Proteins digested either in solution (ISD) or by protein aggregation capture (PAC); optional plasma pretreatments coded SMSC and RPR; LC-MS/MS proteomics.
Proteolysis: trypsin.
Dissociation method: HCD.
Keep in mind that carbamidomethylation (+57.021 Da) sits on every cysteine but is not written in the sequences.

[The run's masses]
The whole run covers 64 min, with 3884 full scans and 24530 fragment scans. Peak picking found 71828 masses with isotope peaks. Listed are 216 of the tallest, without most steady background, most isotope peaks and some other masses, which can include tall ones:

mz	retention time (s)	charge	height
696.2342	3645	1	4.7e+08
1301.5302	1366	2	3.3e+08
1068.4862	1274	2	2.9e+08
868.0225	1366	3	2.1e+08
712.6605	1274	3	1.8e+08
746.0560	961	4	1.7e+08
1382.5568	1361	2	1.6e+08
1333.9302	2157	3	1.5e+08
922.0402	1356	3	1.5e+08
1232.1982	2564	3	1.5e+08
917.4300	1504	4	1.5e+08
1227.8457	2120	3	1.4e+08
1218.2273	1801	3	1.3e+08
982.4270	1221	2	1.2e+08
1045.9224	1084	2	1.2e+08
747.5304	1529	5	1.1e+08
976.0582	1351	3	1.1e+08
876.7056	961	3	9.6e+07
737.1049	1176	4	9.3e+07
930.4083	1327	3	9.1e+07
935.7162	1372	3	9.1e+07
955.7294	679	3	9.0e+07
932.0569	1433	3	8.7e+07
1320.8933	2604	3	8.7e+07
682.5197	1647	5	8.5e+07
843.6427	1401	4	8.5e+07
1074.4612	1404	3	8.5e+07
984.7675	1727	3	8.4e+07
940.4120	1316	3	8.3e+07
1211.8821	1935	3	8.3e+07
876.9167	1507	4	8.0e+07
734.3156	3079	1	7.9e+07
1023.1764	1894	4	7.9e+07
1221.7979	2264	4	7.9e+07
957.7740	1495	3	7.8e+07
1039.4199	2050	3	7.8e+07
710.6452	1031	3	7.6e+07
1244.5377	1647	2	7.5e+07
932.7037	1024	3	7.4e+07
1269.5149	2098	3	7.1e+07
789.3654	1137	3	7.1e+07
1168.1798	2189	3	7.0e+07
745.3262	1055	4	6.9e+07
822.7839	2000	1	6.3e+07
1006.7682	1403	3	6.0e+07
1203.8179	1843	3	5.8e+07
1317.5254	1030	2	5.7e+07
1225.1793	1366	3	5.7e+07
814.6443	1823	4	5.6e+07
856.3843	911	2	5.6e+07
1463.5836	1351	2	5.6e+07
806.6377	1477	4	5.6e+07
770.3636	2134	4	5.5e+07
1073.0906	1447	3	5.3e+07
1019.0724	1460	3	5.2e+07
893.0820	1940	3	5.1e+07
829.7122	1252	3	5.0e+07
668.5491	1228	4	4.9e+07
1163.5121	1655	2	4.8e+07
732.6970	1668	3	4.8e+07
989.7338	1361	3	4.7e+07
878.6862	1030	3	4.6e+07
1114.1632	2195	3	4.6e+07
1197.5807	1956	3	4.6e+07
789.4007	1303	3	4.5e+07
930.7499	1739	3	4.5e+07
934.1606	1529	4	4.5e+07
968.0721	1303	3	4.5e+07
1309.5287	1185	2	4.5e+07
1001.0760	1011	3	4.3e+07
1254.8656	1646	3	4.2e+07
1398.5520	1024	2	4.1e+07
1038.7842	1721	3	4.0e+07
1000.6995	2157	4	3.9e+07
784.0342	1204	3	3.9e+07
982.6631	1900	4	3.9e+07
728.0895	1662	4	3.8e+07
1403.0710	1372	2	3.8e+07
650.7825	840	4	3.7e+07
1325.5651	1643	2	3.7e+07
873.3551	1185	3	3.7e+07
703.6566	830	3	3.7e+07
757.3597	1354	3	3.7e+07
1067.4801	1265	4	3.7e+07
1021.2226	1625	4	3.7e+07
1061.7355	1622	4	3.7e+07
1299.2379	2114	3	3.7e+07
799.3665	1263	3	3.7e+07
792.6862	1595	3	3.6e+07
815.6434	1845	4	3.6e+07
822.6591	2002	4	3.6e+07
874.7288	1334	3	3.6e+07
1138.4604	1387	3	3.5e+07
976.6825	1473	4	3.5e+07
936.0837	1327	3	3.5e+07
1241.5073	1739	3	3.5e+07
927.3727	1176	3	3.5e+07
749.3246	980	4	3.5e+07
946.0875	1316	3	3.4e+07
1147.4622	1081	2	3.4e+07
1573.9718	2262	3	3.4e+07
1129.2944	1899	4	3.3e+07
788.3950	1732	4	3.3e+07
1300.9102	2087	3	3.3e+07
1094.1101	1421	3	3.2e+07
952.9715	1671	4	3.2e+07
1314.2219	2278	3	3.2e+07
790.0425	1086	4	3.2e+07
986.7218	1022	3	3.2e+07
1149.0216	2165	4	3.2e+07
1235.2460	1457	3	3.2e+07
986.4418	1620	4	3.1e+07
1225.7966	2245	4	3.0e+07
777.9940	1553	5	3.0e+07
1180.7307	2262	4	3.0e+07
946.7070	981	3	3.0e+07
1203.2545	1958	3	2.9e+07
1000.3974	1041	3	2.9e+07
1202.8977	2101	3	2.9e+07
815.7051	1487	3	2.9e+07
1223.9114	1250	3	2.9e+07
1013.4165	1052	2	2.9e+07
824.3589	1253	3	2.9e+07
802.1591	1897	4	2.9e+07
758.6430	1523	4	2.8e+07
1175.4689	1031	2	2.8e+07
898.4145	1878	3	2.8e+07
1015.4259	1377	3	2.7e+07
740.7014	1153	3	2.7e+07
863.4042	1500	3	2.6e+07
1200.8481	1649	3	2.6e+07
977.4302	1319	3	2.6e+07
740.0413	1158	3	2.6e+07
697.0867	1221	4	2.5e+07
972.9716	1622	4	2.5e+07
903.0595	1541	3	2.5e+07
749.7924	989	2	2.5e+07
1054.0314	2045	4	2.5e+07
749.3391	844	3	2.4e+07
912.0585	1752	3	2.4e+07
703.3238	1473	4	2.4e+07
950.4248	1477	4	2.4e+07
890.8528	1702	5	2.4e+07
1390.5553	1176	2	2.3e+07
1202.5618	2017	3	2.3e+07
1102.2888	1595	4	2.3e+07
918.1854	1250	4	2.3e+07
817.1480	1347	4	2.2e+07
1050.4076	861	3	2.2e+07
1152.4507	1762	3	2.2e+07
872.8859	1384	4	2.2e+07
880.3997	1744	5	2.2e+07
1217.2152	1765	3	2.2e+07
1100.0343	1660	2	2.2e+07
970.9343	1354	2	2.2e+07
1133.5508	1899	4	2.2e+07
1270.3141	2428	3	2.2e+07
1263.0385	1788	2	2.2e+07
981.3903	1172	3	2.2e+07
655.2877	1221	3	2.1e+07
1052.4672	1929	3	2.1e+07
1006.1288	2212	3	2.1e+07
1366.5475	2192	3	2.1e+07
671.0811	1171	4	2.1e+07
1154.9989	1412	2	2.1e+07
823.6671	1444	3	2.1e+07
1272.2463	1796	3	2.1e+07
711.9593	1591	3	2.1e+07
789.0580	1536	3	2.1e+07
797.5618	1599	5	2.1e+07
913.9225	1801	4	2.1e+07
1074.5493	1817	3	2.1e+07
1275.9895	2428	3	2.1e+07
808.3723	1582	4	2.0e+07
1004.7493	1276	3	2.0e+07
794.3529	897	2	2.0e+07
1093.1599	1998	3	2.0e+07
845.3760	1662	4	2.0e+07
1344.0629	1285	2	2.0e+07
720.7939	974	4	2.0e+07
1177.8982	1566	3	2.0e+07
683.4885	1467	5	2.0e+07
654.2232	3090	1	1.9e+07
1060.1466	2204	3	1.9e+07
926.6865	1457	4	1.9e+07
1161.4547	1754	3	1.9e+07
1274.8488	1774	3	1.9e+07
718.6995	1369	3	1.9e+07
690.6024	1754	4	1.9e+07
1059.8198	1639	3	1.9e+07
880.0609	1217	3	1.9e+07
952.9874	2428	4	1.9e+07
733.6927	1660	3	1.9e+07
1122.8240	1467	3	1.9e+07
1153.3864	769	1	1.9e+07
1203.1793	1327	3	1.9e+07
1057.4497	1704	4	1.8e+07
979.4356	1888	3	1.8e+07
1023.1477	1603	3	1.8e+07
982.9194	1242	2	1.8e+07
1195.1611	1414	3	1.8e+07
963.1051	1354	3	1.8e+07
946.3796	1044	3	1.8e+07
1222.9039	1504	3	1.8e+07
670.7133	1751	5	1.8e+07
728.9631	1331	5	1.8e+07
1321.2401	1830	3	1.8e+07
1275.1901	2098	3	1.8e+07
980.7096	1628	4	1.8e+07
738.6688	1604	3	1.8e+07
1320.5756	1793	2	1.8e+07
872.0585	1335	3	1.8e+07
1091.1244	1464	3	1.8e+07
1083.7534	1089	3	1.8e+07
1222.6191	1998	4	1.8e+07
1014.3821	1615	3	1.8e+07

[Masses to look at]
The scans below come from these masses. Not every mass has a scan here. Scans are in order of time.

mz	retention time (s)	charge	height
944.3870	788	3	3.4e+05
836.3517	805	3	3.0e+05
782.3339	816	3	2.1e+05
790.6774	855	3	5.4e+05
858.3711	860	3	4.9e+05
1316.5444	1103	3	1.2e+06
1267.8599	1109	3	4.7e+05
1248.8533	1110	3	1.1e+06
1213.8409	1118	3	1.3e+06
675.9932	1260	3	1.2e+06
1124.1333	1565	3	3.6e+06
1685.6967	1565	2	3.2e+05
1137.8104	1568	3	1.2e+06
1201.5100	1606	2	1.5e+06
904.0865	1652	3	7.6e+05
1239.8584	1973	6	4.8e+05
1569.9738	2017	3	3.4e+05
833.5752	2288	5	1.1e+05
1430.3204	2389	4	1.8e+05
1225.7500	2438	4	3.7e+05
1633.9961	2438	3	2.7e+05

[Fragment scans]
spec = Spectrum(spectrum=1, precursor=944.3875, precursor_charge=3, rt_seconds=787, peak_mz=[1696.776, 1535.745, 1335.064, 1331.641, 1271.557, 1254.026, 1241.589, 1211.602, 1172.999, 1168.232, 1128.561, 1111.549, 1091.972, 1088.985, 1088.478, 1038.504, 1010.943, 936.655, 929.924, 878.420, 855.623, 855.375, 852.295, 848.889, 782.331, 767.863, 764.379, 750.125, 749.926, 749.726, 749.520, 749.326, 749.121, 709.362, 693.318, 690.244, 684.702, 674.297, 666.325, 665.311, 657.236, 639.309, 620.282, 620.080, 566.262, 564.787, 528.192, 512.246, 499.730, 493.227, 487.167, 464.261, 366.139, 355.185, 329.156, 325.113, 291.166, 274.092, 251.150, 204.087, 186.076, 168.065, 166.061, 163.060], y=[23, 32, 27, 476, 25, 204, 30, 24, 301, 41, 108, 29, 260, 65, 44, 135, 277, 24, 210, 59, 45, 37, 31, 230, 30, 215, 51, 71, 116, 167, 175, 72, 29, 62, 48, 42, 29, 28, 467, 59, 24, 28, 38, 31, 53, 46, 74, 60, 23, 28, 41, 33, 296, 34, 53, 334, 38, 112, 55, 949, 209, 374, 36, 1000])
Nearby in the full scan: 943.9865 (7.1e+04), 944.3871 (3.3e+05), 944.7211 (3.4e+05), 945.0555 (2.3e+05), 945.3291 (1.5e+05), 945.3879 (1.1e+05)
Identified fragments: 204.087 (oxonium HexNAc) | 1331.641 (Y1) | 666.325 (Y1++) | 168.065 (oxonium HexNAc-2H2O) | 366.139 (oxonium HexHexNAc) | 1010.943 (Y5++) | 848.889 (Y3++) | 767.863 (Y2++) | 929.924 (Y4++) | 186.076 (oxonium HexNAc-H2O) | 1128.561 (Y0) | 528.192 (oxonium Hex2HexNAc) | 512.246 (Y2+++) | 665.311 (y7) | 878.420 (y9) | 251.150 (b2) | 566.262 (Y3+++) | 764.379 (y8) | 564.787 (Y0++) | 620.282 (Y4+++) | 291.166 (y3) | 464.261 (b4) | 674.297 (Y5+++) | 493.227 (y5) | 1696.776 (Y3) | 499.730 (y10-NH3++)
Interpretation: IHNVTASDSGK with an N-glycan of about 1703 Da, composition not settled [probable]

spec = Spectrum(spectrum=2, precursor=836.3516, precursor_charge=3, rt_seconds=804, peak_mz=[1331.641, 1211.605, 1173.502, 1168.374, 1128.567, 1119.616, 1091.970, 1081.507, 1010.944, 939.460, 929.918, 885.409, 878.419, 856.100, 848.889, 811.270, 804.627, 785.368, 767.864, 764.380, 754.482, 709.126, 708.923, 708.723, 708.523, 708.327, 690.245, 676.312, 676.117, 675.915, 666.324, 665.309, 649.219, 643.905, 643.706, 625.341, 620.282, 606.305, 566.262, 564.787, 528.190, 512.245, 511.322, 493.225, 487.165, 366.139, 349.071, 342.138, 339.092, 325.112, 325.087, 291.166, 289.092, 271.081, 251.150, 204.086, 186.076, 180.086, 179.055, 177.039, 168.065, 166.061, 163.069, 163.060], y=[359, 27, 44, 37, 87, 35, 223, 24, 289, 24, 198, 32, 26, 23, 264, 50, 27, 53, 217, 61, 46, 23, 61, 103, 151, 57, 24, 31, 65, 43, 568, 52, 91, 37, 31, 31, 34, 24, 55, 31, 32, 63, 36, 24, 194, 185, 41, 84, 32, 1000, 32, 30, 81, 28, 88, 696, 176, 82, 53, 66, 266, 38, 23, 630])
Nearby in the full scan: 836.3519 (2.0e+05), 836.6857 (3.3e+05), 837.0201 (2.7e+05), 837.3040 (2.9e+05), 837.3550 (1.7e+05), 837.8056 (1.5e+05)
Identified fragments: 204.086 (oxonium HexNAc) | 666.324 (Y1++) | 1331.641 (Y1) | 1010.944 (Y5++) | 168.065 (oxonium HexNAc-2H2O) | 848.889 (Y3++) | 767.864 (Y2++) | 929.918 (Y4++) | 366.139 (oxonium HexHexNAc) | 186.076 (oxonium HexNAc-H2O) | 251.150 (b2) | 1128.567 (Y0) | 512.245 (Y2+++) | 764.380 (y8) | 566.262 (Y3+++) | 665.309 (y7) | 620.282 (Y4+++) | 528.190 (oxonium Hex2HexNAc) | 564.787 (Y0++) | 291.166 (y3) | 878.419 (y9) | 493.225 (y5)
Interpretation: IHN(HexNAc2Hex6)VTASDSGK [probable]

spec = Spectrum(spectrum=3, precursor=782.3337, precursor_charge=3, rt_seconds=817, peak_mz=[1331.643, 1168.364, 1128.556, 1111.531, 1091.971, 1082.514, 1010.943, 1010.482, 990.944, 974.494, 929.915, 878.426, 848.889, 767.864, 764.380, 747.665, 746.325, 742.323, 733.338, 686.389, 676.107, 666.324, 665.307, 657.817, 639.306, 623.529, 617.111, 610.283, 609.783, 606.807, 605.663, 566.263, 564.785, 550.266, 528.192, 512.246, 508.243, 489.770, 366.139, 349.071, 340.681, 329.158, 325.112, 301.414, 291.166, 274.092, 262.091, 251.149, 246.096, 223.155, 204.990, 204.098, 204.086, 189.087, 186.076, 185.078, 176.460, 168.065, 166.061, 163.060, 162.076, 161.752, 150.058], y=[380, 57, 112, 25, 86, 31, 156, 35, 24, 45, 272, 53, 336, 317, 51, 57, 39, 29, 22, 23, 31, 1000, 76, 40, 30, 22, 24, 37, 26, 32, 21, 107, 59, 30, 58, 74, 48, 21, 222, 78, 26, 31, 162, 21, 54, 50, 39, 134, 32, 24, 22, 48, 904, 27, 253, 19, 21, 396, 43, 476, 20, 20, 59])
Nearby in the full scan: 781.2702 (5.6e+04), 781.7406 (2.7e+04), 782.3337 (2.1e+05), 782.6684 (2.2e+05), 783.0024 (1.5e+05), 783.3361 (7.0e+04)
Identified fragments: 666.324 (Y1++) | 204.086 (oxonium HexNAc) | 168.065 (oxonium HexNAc-2H2O) | 1331.643 (Y1) | 848.889 (Y3++) | 767.864 (Y2++) | 929.915 (Y4++) | 186.076 (oxonium HexNAc-H2O) | 366.139 (oxonium HexHexNAc) | 1010.943 (Y5++) | 251.149 (b2) | 1128.556 (Y0) | 566.263 (Y3+++) | 665.307 (y7) | 512.246 (Y2+++) | 564.785 (Y0++) | 528.192 (oxonium Hex2HexNAc) | 291.166 (y3) | 878.426 (y9) | 764.380 (y8) | 508.243 (y10++) | 223.155 (a2)
Interpretation: IHN(HexNAc2Hex5)VTASDSGK [probable]

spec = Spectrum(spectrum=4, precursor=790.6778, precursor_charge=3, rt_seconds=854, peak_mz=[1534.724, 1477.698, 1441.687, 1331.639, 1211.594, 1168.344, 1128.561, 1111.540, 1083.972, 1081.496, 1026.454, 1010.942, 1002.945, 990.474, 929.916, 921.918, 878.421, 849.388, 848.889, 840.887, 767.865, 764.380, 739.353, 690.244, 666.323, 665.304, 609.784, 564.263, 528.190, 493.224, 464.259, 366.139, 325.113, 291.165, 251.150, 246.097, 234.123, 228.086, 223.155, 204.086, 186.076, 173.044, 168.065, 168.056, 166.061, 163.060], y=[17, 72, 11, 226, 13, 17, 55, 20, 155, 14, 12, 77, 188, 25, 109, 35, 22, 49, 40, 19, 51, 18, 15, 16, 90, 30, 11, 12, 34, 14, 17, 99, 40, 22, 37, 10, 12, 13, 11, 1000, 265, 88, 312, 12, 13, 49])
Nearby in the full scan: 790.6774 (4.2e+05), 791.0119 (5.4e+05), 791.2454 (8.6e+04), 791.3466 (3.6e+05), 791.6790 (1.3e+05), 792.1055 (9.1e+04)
Identified fragments: 204.086 (oxonium HexNAc) | 168.065 (oxonium HexNAc-2H2O) | 186.076 (oxonium HexNAc-H2O) | 1331.639 (Y1) | 929.916 (Y4++) | 366.139 (oxonium HexHexNAc) | 666.323 (Y1++) | 1010.942 (Y5++) | 1477.698 (Y1+Fuc) | 1128.561 (Y0) | 767.865 (Y2++) | 849.388 (Y3++ isotope) | 848.889 (Y3++) | 251.150 (b2) | 528.190 (oxonium Hex2HexNAc) | 665.304 (y7) | 291.165 (y3) | 878.421 (y9) | 840.887 (Y2+Fuc++) | 764.380 (y8) | 464.259 (b4) | 1534.724 (Y2) | 739.353 (Y1+Fuc++) | 493.224 (y5) | 564.263 (y6) | 223.155 (a2)
Interpretation: IHN(HexNAc3Hex3Fuc1)VTASDSGK [probable]

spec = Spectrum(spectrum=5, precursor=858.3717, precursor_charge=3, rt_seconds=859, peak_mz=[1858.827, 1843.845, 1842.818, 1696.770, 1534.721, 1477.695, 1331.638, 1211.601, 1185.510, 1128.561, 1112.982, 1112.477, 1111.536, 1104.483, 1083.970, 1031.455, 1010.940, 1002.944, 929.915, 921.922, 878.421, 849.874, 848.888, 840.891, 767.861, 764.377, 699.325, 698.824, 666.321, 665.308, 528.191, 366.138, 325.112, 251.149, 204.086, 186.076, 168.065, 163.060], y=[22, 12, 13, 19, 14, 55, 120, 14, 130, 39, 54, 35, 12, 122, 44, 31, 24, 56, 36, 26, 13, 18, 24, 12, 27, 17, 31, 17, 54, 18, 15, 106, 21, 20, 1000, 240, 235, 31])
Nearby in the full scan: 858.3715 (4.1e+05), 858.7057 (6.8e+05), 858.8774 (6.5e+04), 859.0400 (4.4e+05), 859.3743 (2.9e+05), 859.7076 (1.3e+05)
Identified fragments: 204.086 (oxonium HexNAc) | 186.076 (oxonium HexNAc-H2O) | 168.065 (oxonium HexNAc-2H2O) | 1331.638 (Y1) | 366.138 (oxonium HexHexNAc) | 1477.695 (Y1+Fuc) | 666.321 (Y1++) | 1128.561 (Y0) | 929.915 (Y4++) | 767.861 (Y2++) | 1010.940 (Y5++) | 848.888 (Y3++) | 1858.827 (Y4) | 251.149 (b2) | 1696.770 (Y3) | 665.308 (y7) | 764.377 (y8) | 528.191 (oxonium Hex2HexNAc) | 1534.721 (Y2) | 878.421 (y9) | 840.891 (Y2+Fuc++)
Interpretation: IHN(HexNAc4Hex3Fuc1)VTASDSGK [probable]

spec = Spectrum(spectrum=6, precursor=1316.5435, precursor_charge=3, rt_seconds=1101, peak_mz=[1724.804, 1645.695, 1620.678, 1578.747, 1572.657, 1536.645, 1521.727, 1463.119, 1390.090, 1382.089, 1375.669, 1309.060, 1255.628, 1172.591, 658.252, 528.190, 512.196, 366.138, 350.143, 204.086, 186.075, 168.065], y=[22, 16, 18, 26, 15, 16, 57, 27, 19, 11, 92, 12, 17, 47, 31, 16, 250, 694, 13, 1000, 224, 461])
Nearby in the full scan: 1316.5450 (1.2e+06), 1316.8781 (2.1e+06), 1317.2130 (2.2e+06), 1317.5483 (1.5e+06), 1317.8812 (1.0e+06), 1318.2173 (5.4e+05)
Identified fragments: no assignments
Interpretation: unknown

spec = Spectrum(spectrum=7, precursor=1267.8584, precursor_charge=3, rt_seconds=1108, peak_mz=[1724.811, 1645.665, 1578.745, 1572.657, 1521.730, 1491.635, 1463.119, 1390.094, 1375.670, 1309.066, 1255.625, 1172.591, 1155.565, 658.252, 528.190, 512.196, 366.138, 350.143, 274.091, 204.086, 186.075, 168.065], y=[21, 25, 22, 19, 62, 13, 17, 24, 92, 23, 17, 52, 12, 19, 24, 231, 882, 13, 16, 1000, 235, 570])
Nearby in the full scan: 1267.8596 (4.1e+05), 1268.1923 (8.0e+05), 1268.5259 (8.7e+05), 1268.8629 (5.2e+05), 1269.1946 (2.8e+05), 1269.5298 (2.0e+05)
Identified fragments: no assignments
Interpretation: not identified

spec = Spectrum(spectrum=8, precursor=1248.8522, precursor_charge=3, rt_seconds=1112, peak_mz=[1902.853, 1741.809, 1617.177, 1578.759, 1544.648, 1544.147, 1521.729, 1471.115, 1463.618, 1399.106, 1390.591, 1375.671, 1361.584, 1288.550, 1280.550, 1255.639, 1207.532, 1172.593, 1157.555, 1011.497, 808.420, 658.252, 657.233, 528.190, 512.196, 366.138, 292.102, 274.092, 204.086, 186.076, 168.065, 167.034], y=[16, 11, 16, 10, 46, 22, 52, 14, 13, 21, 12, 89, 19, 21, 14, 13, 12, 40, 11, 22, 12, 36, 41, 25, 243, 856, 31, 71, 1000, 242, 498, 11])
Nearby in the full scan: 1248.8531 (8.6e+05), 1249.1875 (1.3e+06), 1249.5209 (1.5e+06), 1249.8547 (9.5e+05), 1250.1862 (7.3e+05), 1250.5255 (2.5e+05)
Identified fragments: no assignments
Interpretation: none found

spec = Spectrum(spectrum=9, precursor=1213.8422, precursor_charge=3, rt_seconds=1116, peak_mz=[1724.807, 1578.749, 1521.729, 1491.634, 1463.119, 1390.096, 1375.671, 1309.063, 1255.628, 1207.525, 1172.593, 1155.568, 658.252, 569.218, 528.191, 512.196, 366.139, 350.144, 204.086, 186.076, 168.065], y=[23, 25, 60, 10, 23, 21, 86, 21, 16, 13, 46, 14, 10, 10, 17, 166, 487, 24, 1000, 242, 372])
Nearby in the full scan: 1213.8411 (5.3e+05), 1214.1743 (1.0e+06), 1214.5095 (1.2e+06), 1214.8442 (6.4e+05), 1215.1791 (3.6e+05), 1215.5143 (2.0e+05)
Identified fragments: no assignments
Interpretation: not identified

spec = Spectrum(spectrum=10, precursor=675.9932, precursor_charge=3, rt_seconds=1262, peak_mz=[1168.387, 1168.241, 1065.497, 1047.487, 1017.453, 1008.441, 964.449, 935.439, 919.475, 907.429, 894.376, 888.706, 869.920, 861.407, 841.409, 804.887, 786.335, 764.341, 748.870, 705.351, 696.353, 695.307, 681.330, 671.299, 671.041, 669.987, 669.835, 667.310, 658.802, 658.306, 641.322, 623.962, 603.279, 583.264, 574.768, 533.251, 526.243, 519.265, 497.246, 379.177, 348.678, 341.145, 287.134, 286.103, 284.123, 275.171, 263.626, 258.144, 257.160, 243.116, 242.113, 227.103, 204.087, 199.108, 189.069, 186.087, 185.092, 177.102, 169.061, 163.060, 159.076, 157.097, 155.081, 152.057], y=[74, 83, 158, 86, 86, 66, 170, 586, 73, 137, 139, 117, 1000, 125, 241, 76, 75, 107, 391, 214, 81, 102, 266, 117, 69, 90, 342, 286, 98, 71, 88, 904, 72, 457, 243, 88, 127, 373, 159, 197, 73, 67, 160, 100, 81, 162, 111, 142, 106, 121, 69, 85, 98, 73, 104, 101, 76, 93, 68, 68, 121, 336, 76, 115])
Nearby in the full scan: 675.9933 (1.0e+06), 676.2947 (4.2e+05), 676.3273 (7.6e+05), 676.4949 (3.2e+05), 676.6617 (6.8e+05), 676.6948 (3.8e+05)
Identified fragments: 869.920 (y17++) | 623.962 (y18+++) | 935.439 (y18++) | 748.870 (y14++) | 669.835 (y12++) | 157.097 (b2) | 841.409 (y16++) | 705.351 (y13++) | 275.171 (y2) | 287.134 (internal QSA) | 258.144 (y2-NH3) | 861.407 (y17-NH3++) | 257.160 (y2-H2O) | 669.987 (precursor-H2O+++) | 641.322 (y11++) | 696.353 (y13-H2O++) | 919.475 (y8)
Interpretation: GVMGGQSAGPQHTEAETIQK [probable]

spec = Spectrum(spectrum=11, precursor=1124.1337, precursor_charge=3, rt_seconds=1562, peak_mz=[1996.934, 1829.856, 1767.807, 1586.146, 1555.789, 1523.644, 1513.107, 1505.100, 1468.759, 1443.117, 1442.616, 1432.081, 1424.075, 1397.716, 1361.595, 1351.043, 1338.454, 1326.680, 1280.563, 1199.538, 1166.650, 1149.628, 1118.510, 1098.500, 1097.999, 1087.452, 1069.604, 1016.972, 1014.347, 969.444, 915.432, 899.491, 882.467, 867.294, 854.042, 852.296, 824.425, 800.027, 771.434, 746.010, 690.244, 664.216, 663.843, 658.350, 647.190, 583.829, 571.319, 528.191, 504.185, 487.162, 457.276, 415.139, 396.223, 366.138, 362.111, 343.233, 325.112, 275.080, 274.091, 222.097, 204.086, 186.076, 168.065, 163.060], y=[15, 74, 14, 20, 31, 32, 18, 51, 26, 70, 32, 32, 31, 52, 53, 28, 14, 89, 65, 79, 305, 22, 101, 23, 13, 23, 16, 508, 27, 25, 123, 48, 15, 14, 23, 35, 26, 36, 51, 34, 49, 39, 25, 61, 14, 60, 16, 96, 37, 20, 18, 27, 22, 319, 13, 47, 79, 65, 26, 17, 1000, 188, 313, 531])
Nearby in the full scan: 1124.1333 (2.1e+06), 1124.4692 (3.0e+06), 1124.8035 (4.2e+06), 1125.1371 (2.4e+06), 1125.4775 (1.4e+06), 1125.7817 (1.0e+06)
Identified fragments: 204.086 (oxonium HexNAc) | 1016.972 (Y1++) | 366.138 (oxonium HexHexNAc) | 168.065 (oxonium HexNAc-2H2O) | 1166.650 (y11) | 186.076 (oxonium HexNAc-H2O) | 915.432 (Y0++) | 1118.510 (Y2++) | 528.191 (oxonium Hex2HexNAc) | 1326.680 (y12) | 1199.538 (Y3++) | 1829.856 (Y0) | 1280.563 (Y4++) | 275.080 (b2) | 658.350 (y6) | 583.829 (y11++) | 1361.595 (Y5++) | 1397.716 (y13) | 771.434 (y7) | 899.491 (y8) | 343.233 (y3) | 664.216 (b6) | 504.185 (b5) | 800.027 (Y3+++) | 746.010 (Y2+++) | 1555.789 (y15) | 415.139 (b4-H2O) | 1468.759 (y14) | 663.843 (y12++) | 854.042 (Y4+++) | 396.223 (internal PGLQ) | 1149.628 (y11-NH3) | 487.162 (b5-NH3) | 457.276 (y4) | 571.319 (y5) | 1069.604 (y10) | 882.467 (y8-NH3) | 647.190 (b6-NH3) | 362.111 (b3)
Interpretation: NCSAACPGLQLSNNPVK, glycosylated (about 1541 Da of glycan, composition uncertain) [probable]

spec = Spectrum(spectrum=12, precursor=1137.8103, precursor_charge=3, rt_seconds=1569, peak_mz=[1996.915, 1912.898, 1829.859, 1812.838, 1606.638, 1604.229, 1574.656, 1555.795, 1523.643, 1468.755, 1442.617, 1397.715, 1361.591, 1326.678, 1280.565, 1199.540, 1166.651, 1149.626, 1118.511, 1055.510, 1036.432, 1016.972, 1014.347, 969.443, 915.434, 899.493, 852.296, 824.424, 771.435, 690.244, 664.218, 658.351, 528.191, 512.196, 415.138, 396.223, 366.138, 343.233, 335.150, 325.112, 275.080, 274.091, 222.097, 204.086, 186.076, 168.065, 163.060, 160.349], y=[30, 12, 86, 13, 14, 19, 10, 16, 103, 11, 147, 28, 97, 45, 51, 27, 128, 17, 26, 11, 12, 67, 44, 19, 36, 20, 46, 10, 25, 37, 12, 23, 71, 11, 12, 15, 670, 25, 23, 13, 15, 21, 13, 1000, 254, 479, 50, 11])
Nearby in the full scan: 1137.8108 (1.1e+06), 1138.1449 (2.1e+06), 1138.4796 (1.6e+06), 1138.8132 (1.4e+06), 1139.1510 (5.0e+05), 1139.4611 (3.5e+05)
Identified fragments: 204.086 (oxonium HexNAc) | 366.138 (oxonium HexHexNAc) | 168.065 (oxonium HexNAc-2H2O) | 186.076 (oxonium HexNAc-H2O) | 1166.651 (y11) | 1361.591 (Y5++) | 1829.859 (Y0) | 528.191 (oxonium Hex2HexNAc) | 1016.972 (Y1++) | 1280.565 (Y4++) | 1326.678 (y12) | 915.434 (Y0++) | 1397.715 (y13) | 1199.540 (Y3++) | 1118.511 (Y2++) | 771.435 (y7) | 343.233 (y3) | 658.351 (y6) | 899.493 (y8) | 1149.626 (y11-NH3) | 1555.795 (y15) | 275.080 (b2) | 396.223 (internal PGLQ) | 415.138 (b4-H2O) | 664.218 (b6) | 1468.755 (y14)
Interpretation: NCSAACPGLQLSNNPVK plus an N-glycan near 1582 Da; its composition is open [probable]

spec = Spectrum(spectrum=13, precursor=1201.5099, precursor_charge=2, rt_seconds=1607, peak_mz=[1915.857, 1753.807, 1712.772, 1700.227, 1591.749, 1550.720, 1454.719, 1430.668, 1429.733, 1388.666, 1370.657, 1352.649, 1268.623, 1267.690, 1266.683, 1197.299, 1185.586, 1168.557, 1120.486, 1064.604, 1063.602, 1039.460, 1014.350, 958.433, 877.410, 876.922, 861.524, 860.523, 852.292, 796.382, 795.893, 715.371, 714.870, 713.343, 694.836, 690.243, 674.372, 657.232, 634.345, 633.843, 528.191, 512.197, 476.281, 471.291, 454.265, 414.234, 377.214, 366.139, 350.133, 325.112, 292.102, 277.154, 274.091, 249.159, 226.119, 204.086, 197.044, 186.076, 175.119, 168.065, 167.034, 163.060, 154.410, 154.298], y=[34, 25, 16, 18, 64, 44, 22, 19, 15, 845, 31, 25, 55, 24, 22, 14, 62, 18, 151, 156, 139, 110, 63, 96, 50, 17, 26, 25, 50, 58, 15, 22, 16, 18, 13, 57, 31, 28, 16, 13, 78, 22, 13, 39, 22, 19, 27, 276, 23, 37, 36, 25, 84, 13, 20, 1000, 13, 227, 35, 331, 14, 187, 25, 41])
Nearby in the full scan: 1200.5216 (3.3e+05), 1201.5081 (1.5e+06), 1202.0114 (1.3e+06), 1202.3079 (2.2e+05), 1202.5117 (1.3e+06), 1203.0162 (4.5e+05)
Identified fragments: 204.086 (oxonium HexNAc) | 1388.666 (Y1) | 168.065 (oxonium HexNAc-2H2O) | 366.139 (oxonium HexHexNAc) | 186.076 (oxonium HexNAc-H2O) | 1039.460 (Y5++) | 958.433 (Y4++) | 528.191 (oxonium Hex2HexNAc) | 1591.749 (Y2) | 1185.586 (Y0) | 796.382 (Y2++) | 877.410 (Y3++) | 175.119 (y1) | 1915.857 (Y4) | 377.214 (y3) | 1753.807 (Y3) | 350.133 (b3) | 414.234 (internal VNVT) | 694.836 (Y1++) | 476.281 (y4)
Interpretation: GEYFVNVTTR carrying about 1216 Da of N-glycan of unsettled composition [probable]

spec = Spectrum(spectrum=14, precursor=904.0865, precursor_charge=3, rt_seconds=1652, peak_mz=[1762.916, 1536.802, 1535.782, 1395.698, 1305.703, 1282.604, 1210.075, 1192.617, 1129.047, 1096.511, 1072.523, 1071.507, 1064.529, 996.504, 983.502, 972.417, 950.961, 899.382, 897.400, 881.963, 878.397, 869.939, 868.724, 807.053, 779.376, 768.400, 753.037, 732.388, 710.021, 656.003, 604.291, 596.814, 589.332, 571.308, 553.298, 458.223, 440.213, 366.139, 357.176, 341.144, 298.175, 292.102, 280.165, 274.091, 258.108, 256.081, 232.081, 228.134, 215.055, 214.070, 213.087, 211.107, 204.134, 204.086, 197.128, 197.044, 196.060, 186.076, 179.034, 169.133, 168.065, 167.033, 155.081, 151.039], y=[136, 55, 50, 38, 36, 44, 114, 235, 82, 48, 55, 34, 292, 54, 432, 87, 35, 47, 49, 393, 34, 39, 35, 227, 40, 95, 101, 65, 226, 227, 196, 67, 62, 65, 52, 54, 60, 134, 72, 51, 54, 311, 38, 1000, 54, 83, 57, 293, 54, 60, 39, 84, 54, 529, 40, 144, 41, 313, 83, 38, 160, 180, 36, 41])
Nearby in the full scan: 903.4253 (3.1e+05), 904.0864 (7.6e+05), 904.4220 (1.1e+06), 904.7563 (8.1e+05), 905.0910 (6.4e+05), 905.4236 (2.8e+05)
Identified fragments: 274.091 (oxonium NeuAc-H2O) | 204.086 (oxonium HexNAc) | 983.502 (Y1++) | 881.963 (Y0++) | 186.076 (oxonium HexNAc-H2O) | 292.102 (oxonium NeuAc) | 228.134 (b2) | 1192.617 (y11) | 656.003 (Y1+++) | 604.291 (y6) | 168.065 (oxonium HexNAc-2H2O) | 1762.916 (Y0) | 366.139 (oxonium HexHexNAc) | 768.400 (y14++) | 211.107 (b2-NH3) | 357.176 (b3) | 596.814 (y11++) | 571.308 (b5) | 732.388 (y7) | 589.332 (internal PVTYK) | 440.213 (b4-H2O) | 996.504 (y9) | 204.134 (y2) | 298.175 (internal PVT) | 258.108 (internal QE) | 458.223 (b4) | 553.298 (b5-H2O) | 1535.782 (y14) | 197.128 (internal PV) | 169.133 (internal PV-CO) | 280.165 (internal PVT-H2O) | 1305.703 (y12)
Interpretation: VQETLPVTYKPTSDGK plus O-linked sugar of composition HexNAc1Hex1NeuAc2 (+947.323 Da), site not determined [probable]

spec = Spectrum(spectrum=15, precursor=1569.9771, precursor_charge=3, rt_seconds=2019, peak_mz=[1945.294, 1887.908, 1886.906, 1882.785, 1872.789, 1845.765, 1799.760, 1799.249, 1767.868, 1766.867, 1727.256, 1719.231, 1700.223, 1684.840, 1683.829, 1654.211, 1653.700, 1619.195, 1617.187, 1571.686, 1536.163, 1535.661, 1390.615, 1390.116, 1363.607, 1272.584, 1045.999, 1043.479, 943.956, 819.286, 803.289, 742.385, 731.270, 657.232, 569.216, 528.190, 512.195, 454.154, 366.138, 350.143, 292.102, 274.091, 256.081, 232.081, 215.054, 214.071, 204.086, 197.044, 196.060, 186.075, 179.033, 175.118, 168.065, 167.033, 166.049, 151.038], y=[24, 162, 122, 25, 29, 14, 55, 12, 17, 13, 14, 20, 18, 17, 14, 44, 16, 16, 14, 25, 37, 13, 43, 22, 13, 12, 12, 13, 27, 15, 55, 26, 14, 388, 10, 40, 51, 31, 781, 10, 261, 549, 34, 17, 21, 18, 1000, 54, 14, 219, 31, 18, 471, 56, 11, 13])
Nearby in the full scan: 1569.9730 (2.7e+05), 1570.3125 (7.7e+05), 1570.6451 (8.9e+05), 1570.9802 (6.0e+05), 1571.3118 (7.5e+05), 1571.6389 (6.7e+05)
Identified fragments: 204.086 (oxonium HexNAc) | 366.138 (oxonium HexHexNAc) | 274.091 (oxonium NeuAc-H2O) | 168.065 (oxonium HexNAc-2H2O) | 657.232 (oxonium HexHexNAcNeuAc) | 292.102 (oxonium NeuAc) | 186.075 (oxonium HexNAc-H2O) | 1887.908 (Y1 isotope) | 1886.906 (Y1) | 512.195 (oxonium HexHexNAcFuc) | 528.190 (oxonium Hex2HexNAc) | 943.956 (Y1++) | 742.385 (y5) | 175.118 (y1) | 1684.840 (Y0 isotope) | 1683.829 (Y0) | 1043.479 (y8) | 1272.584 (y10)
Interpretation: LANLTQGEDQYYLR with an N-glycan of about 3024 Da, composition not settled [probable]

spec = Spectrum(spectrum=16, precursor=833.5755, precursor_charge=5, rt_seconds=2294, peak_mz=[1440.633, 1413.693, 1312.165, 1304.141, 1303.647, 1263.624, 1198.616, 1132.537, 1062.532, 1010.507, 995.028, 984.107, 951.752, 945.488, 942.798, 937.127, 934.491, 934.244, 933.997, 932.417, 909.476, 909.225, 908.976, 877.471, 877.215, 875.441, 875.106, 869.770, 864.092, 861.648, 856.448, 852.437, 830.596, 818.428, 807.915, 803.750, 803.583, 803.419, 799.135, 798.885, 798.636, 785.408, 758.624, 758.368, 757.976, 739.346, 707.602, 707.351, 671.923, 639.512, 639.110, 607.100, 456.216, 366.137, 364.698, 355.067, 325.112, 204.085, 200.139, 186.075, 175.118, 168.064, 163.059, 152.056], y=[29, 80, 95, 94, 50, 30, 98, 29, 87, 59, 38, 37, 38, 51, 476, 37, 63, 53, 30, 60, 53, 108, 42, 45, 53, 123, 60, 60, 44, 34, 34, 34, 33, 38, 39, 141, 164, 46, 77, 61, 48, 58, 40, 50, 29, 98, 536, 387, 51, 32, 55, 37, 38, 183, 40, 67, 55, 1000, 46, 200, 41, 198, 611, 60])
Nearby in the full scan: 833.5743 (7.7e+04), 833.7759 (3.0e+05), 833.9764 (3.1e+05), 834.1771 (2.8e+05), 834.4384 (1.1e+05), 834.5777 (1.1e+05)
Identified fragments: 204.085 (oxonium HexNAc) | 707.602 (Y1++++ isotope) | 942.798 (Y1+++) | 707.351 (Y1++++) | 186.075 (oxonium HexNAc-H2O) | 168.064 (oxonium HexNAc-2H2O) | 366.137 (oxonium HexHexNAc) | 875.441 (Y0+++ isotope) | 1198.616 (y11-H2O) | 739.346 (y6) | 1312.165 (Y0++) | 1062.532 (y18++) | 1413.693 (Y1++) | 799.135 (Y3++++ 2nd isotope) | 934.491 (b17-H2O++ isotope) | 798.885 (Y3++++ isotope) | 875.106 (Y0+++) | 1010.507 (b9) | 639.110 (Y3^5) | 945.488 (y16++) | 798.636 (Y3++++) | 456.216 (y4) | 852.437 (y7) | 933.997 (b17-H2O++)
Interpretation: NN(HexNAc2Hex7)GTLYAYIFLHHAGVLPWHDGK [probable]

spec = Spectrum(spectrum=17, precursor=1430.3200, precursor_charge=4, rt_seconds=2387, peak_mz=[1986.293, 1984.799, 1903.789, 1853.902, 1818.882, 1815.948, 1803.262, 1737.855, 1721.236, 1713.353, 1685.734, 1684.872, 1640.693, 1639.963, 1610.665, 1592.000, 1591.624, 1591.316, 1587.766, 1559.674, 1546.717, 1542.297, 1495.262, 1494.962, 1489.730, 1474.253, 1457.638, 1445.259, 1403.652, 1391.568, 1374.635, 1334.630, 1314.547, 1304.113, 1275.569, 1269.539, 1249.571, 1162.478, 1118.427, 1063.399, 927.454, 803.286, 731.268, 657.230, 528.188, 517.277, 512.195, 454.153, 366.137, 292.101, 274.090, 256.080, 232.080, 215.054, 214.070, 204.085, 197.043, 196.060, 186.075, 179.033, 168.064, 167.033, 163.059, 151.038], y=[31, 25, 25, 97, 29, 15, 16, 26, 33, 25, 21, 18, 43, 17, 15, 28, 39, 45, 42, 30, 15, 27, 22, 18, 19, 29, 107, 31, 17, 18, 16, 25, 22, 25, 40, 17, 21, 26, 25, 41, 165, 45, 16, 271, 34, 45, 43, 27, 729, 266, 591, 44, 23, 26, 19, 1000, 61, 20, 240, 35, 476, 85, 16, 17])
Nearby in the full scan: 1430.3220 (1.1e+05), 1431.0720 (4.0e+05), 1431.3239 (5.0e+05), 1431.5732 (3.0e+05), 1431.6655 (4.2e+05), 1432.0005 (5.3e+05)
Identified fragments: no assignments
Interpretation: no peptide assigned

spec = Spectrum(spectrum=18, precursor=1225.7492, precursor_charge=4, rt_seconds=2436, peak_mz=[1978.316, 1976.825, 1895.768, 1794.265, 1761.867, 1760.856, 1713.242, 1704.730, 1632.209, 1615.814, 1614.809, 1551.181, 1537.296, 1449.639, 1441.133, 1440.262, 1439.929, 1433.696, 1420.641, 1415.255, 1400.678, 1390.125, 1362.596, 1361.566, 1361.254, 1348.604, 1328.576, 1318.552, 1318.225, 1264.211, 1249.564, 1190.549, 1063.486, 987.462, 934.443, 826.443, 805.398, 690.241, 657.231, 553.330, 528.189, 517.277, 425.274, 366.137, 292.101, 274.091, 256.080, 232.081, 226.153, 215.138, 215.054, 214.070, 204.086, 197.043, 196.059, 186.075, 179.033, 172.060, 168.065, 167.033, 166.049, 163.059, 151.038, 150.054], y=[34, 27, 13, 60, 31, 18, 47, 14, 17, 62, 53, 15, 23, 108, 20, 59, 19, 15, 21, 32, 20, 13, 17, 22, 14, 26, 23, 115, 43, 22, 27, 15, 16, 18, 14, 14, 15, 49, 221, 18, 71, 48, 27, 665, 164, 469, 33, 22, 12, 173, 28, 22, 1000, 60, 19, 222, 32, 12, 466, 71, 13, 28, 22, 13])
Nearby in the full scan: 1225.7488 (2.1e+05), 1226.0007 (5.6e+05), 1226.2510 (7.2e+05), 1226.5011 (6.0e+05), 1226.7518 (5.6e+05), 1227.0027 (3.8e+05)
Identified fragments: 204.086 (oxonium HexNAc) | 366.137 (oxonium HexHexNAc) | 274.091 (oxonium NeuAc-H2O) | 168.065 (oxonium HexNAc-2H2O) | 186.075 (oxonium HexNAc-H2O) | 657.231 (oxonium HexHexNAcNeuAc) | 215.138 (a2) | 292.101 (oxonium NeuAc) | 1449.639 (Y1++) | 528.189 (oxonium Hex2HexNAc) | 1794.265 (Y5++) | 517.277 (y4) | 1713.242 (Y4++) | 1249.564 (y9) | 1632.209 (Y3++) | 1063.486 (y8) | 1551.181 (Y2++) | 805.398 (y6) | 1433.696 (y11) | 934.443 (y7) | 226.153 (internal KP)
Interpretation: ELPGVCN(HexNAc4Hex5NeuAc2)ETMMALWEECKPCLK [probable]

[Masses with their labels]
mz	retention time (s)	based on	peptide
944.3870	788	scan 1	IHNVTASDSGK with an N-glycan of about 1703 Da, composition not settled
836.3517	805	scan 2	IHN(HexNAc2Hex6)VTASDSGK
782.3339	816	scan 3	IHN(HexNAc2Hex5)VTASDSGK
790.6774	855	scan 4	IHN(HexNAc3Hex3Fuc1)VTASDSGK
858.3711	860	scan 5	IHN(HexNAc4Hex3Fuc1)VTASDSGK
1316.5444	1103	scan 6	no label
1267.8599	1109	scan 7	no label
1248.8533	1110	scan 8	no label
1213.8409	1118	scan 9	no label
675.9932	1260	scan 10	GVMGGQSAGPQHTEAETIQK
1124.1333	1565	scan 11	NCSAACPGLQLSNNPVK, glycosylated (about 1541 Da of glycan, composition uncertain)
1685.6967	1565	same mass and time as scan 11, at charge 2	NCSAACPGLQLSNNPVK with an N-glycan of about 1541 Da, composition not settled
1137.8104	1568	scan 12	NCSAACPGLQLSNNPVK carrying about 1582 Da of N-glycan of unsettled composition
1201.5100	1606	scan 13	GEYFVNVTTR with an N-glycan of about 1216 Da, composition not settled
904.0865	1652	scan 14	VQETLPVTYKPTSDGK, carrying O-linked sugar of composition HexNAc1Hex1NeuAc2 (+947.323 Da) at an undetermined site
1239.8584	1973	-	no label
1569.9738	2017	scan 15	LANLTQGEDQYYLR plus an N-glycan near 3024 Da; its composition is open
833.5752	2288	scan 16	NN(HexNAc2Hex7)GTLYAYIFLHHAGVLPWHDGK
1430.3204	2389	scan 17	no label
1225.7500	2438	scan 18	ELPGVCN(HexNAc4Hex5NeuAc2)ETMMALWEECKPCLK
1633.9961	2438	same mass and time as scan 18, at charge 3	ELPGVCN(HexNAc4Hex5NeuAc2)ETMMALWEECKPCLK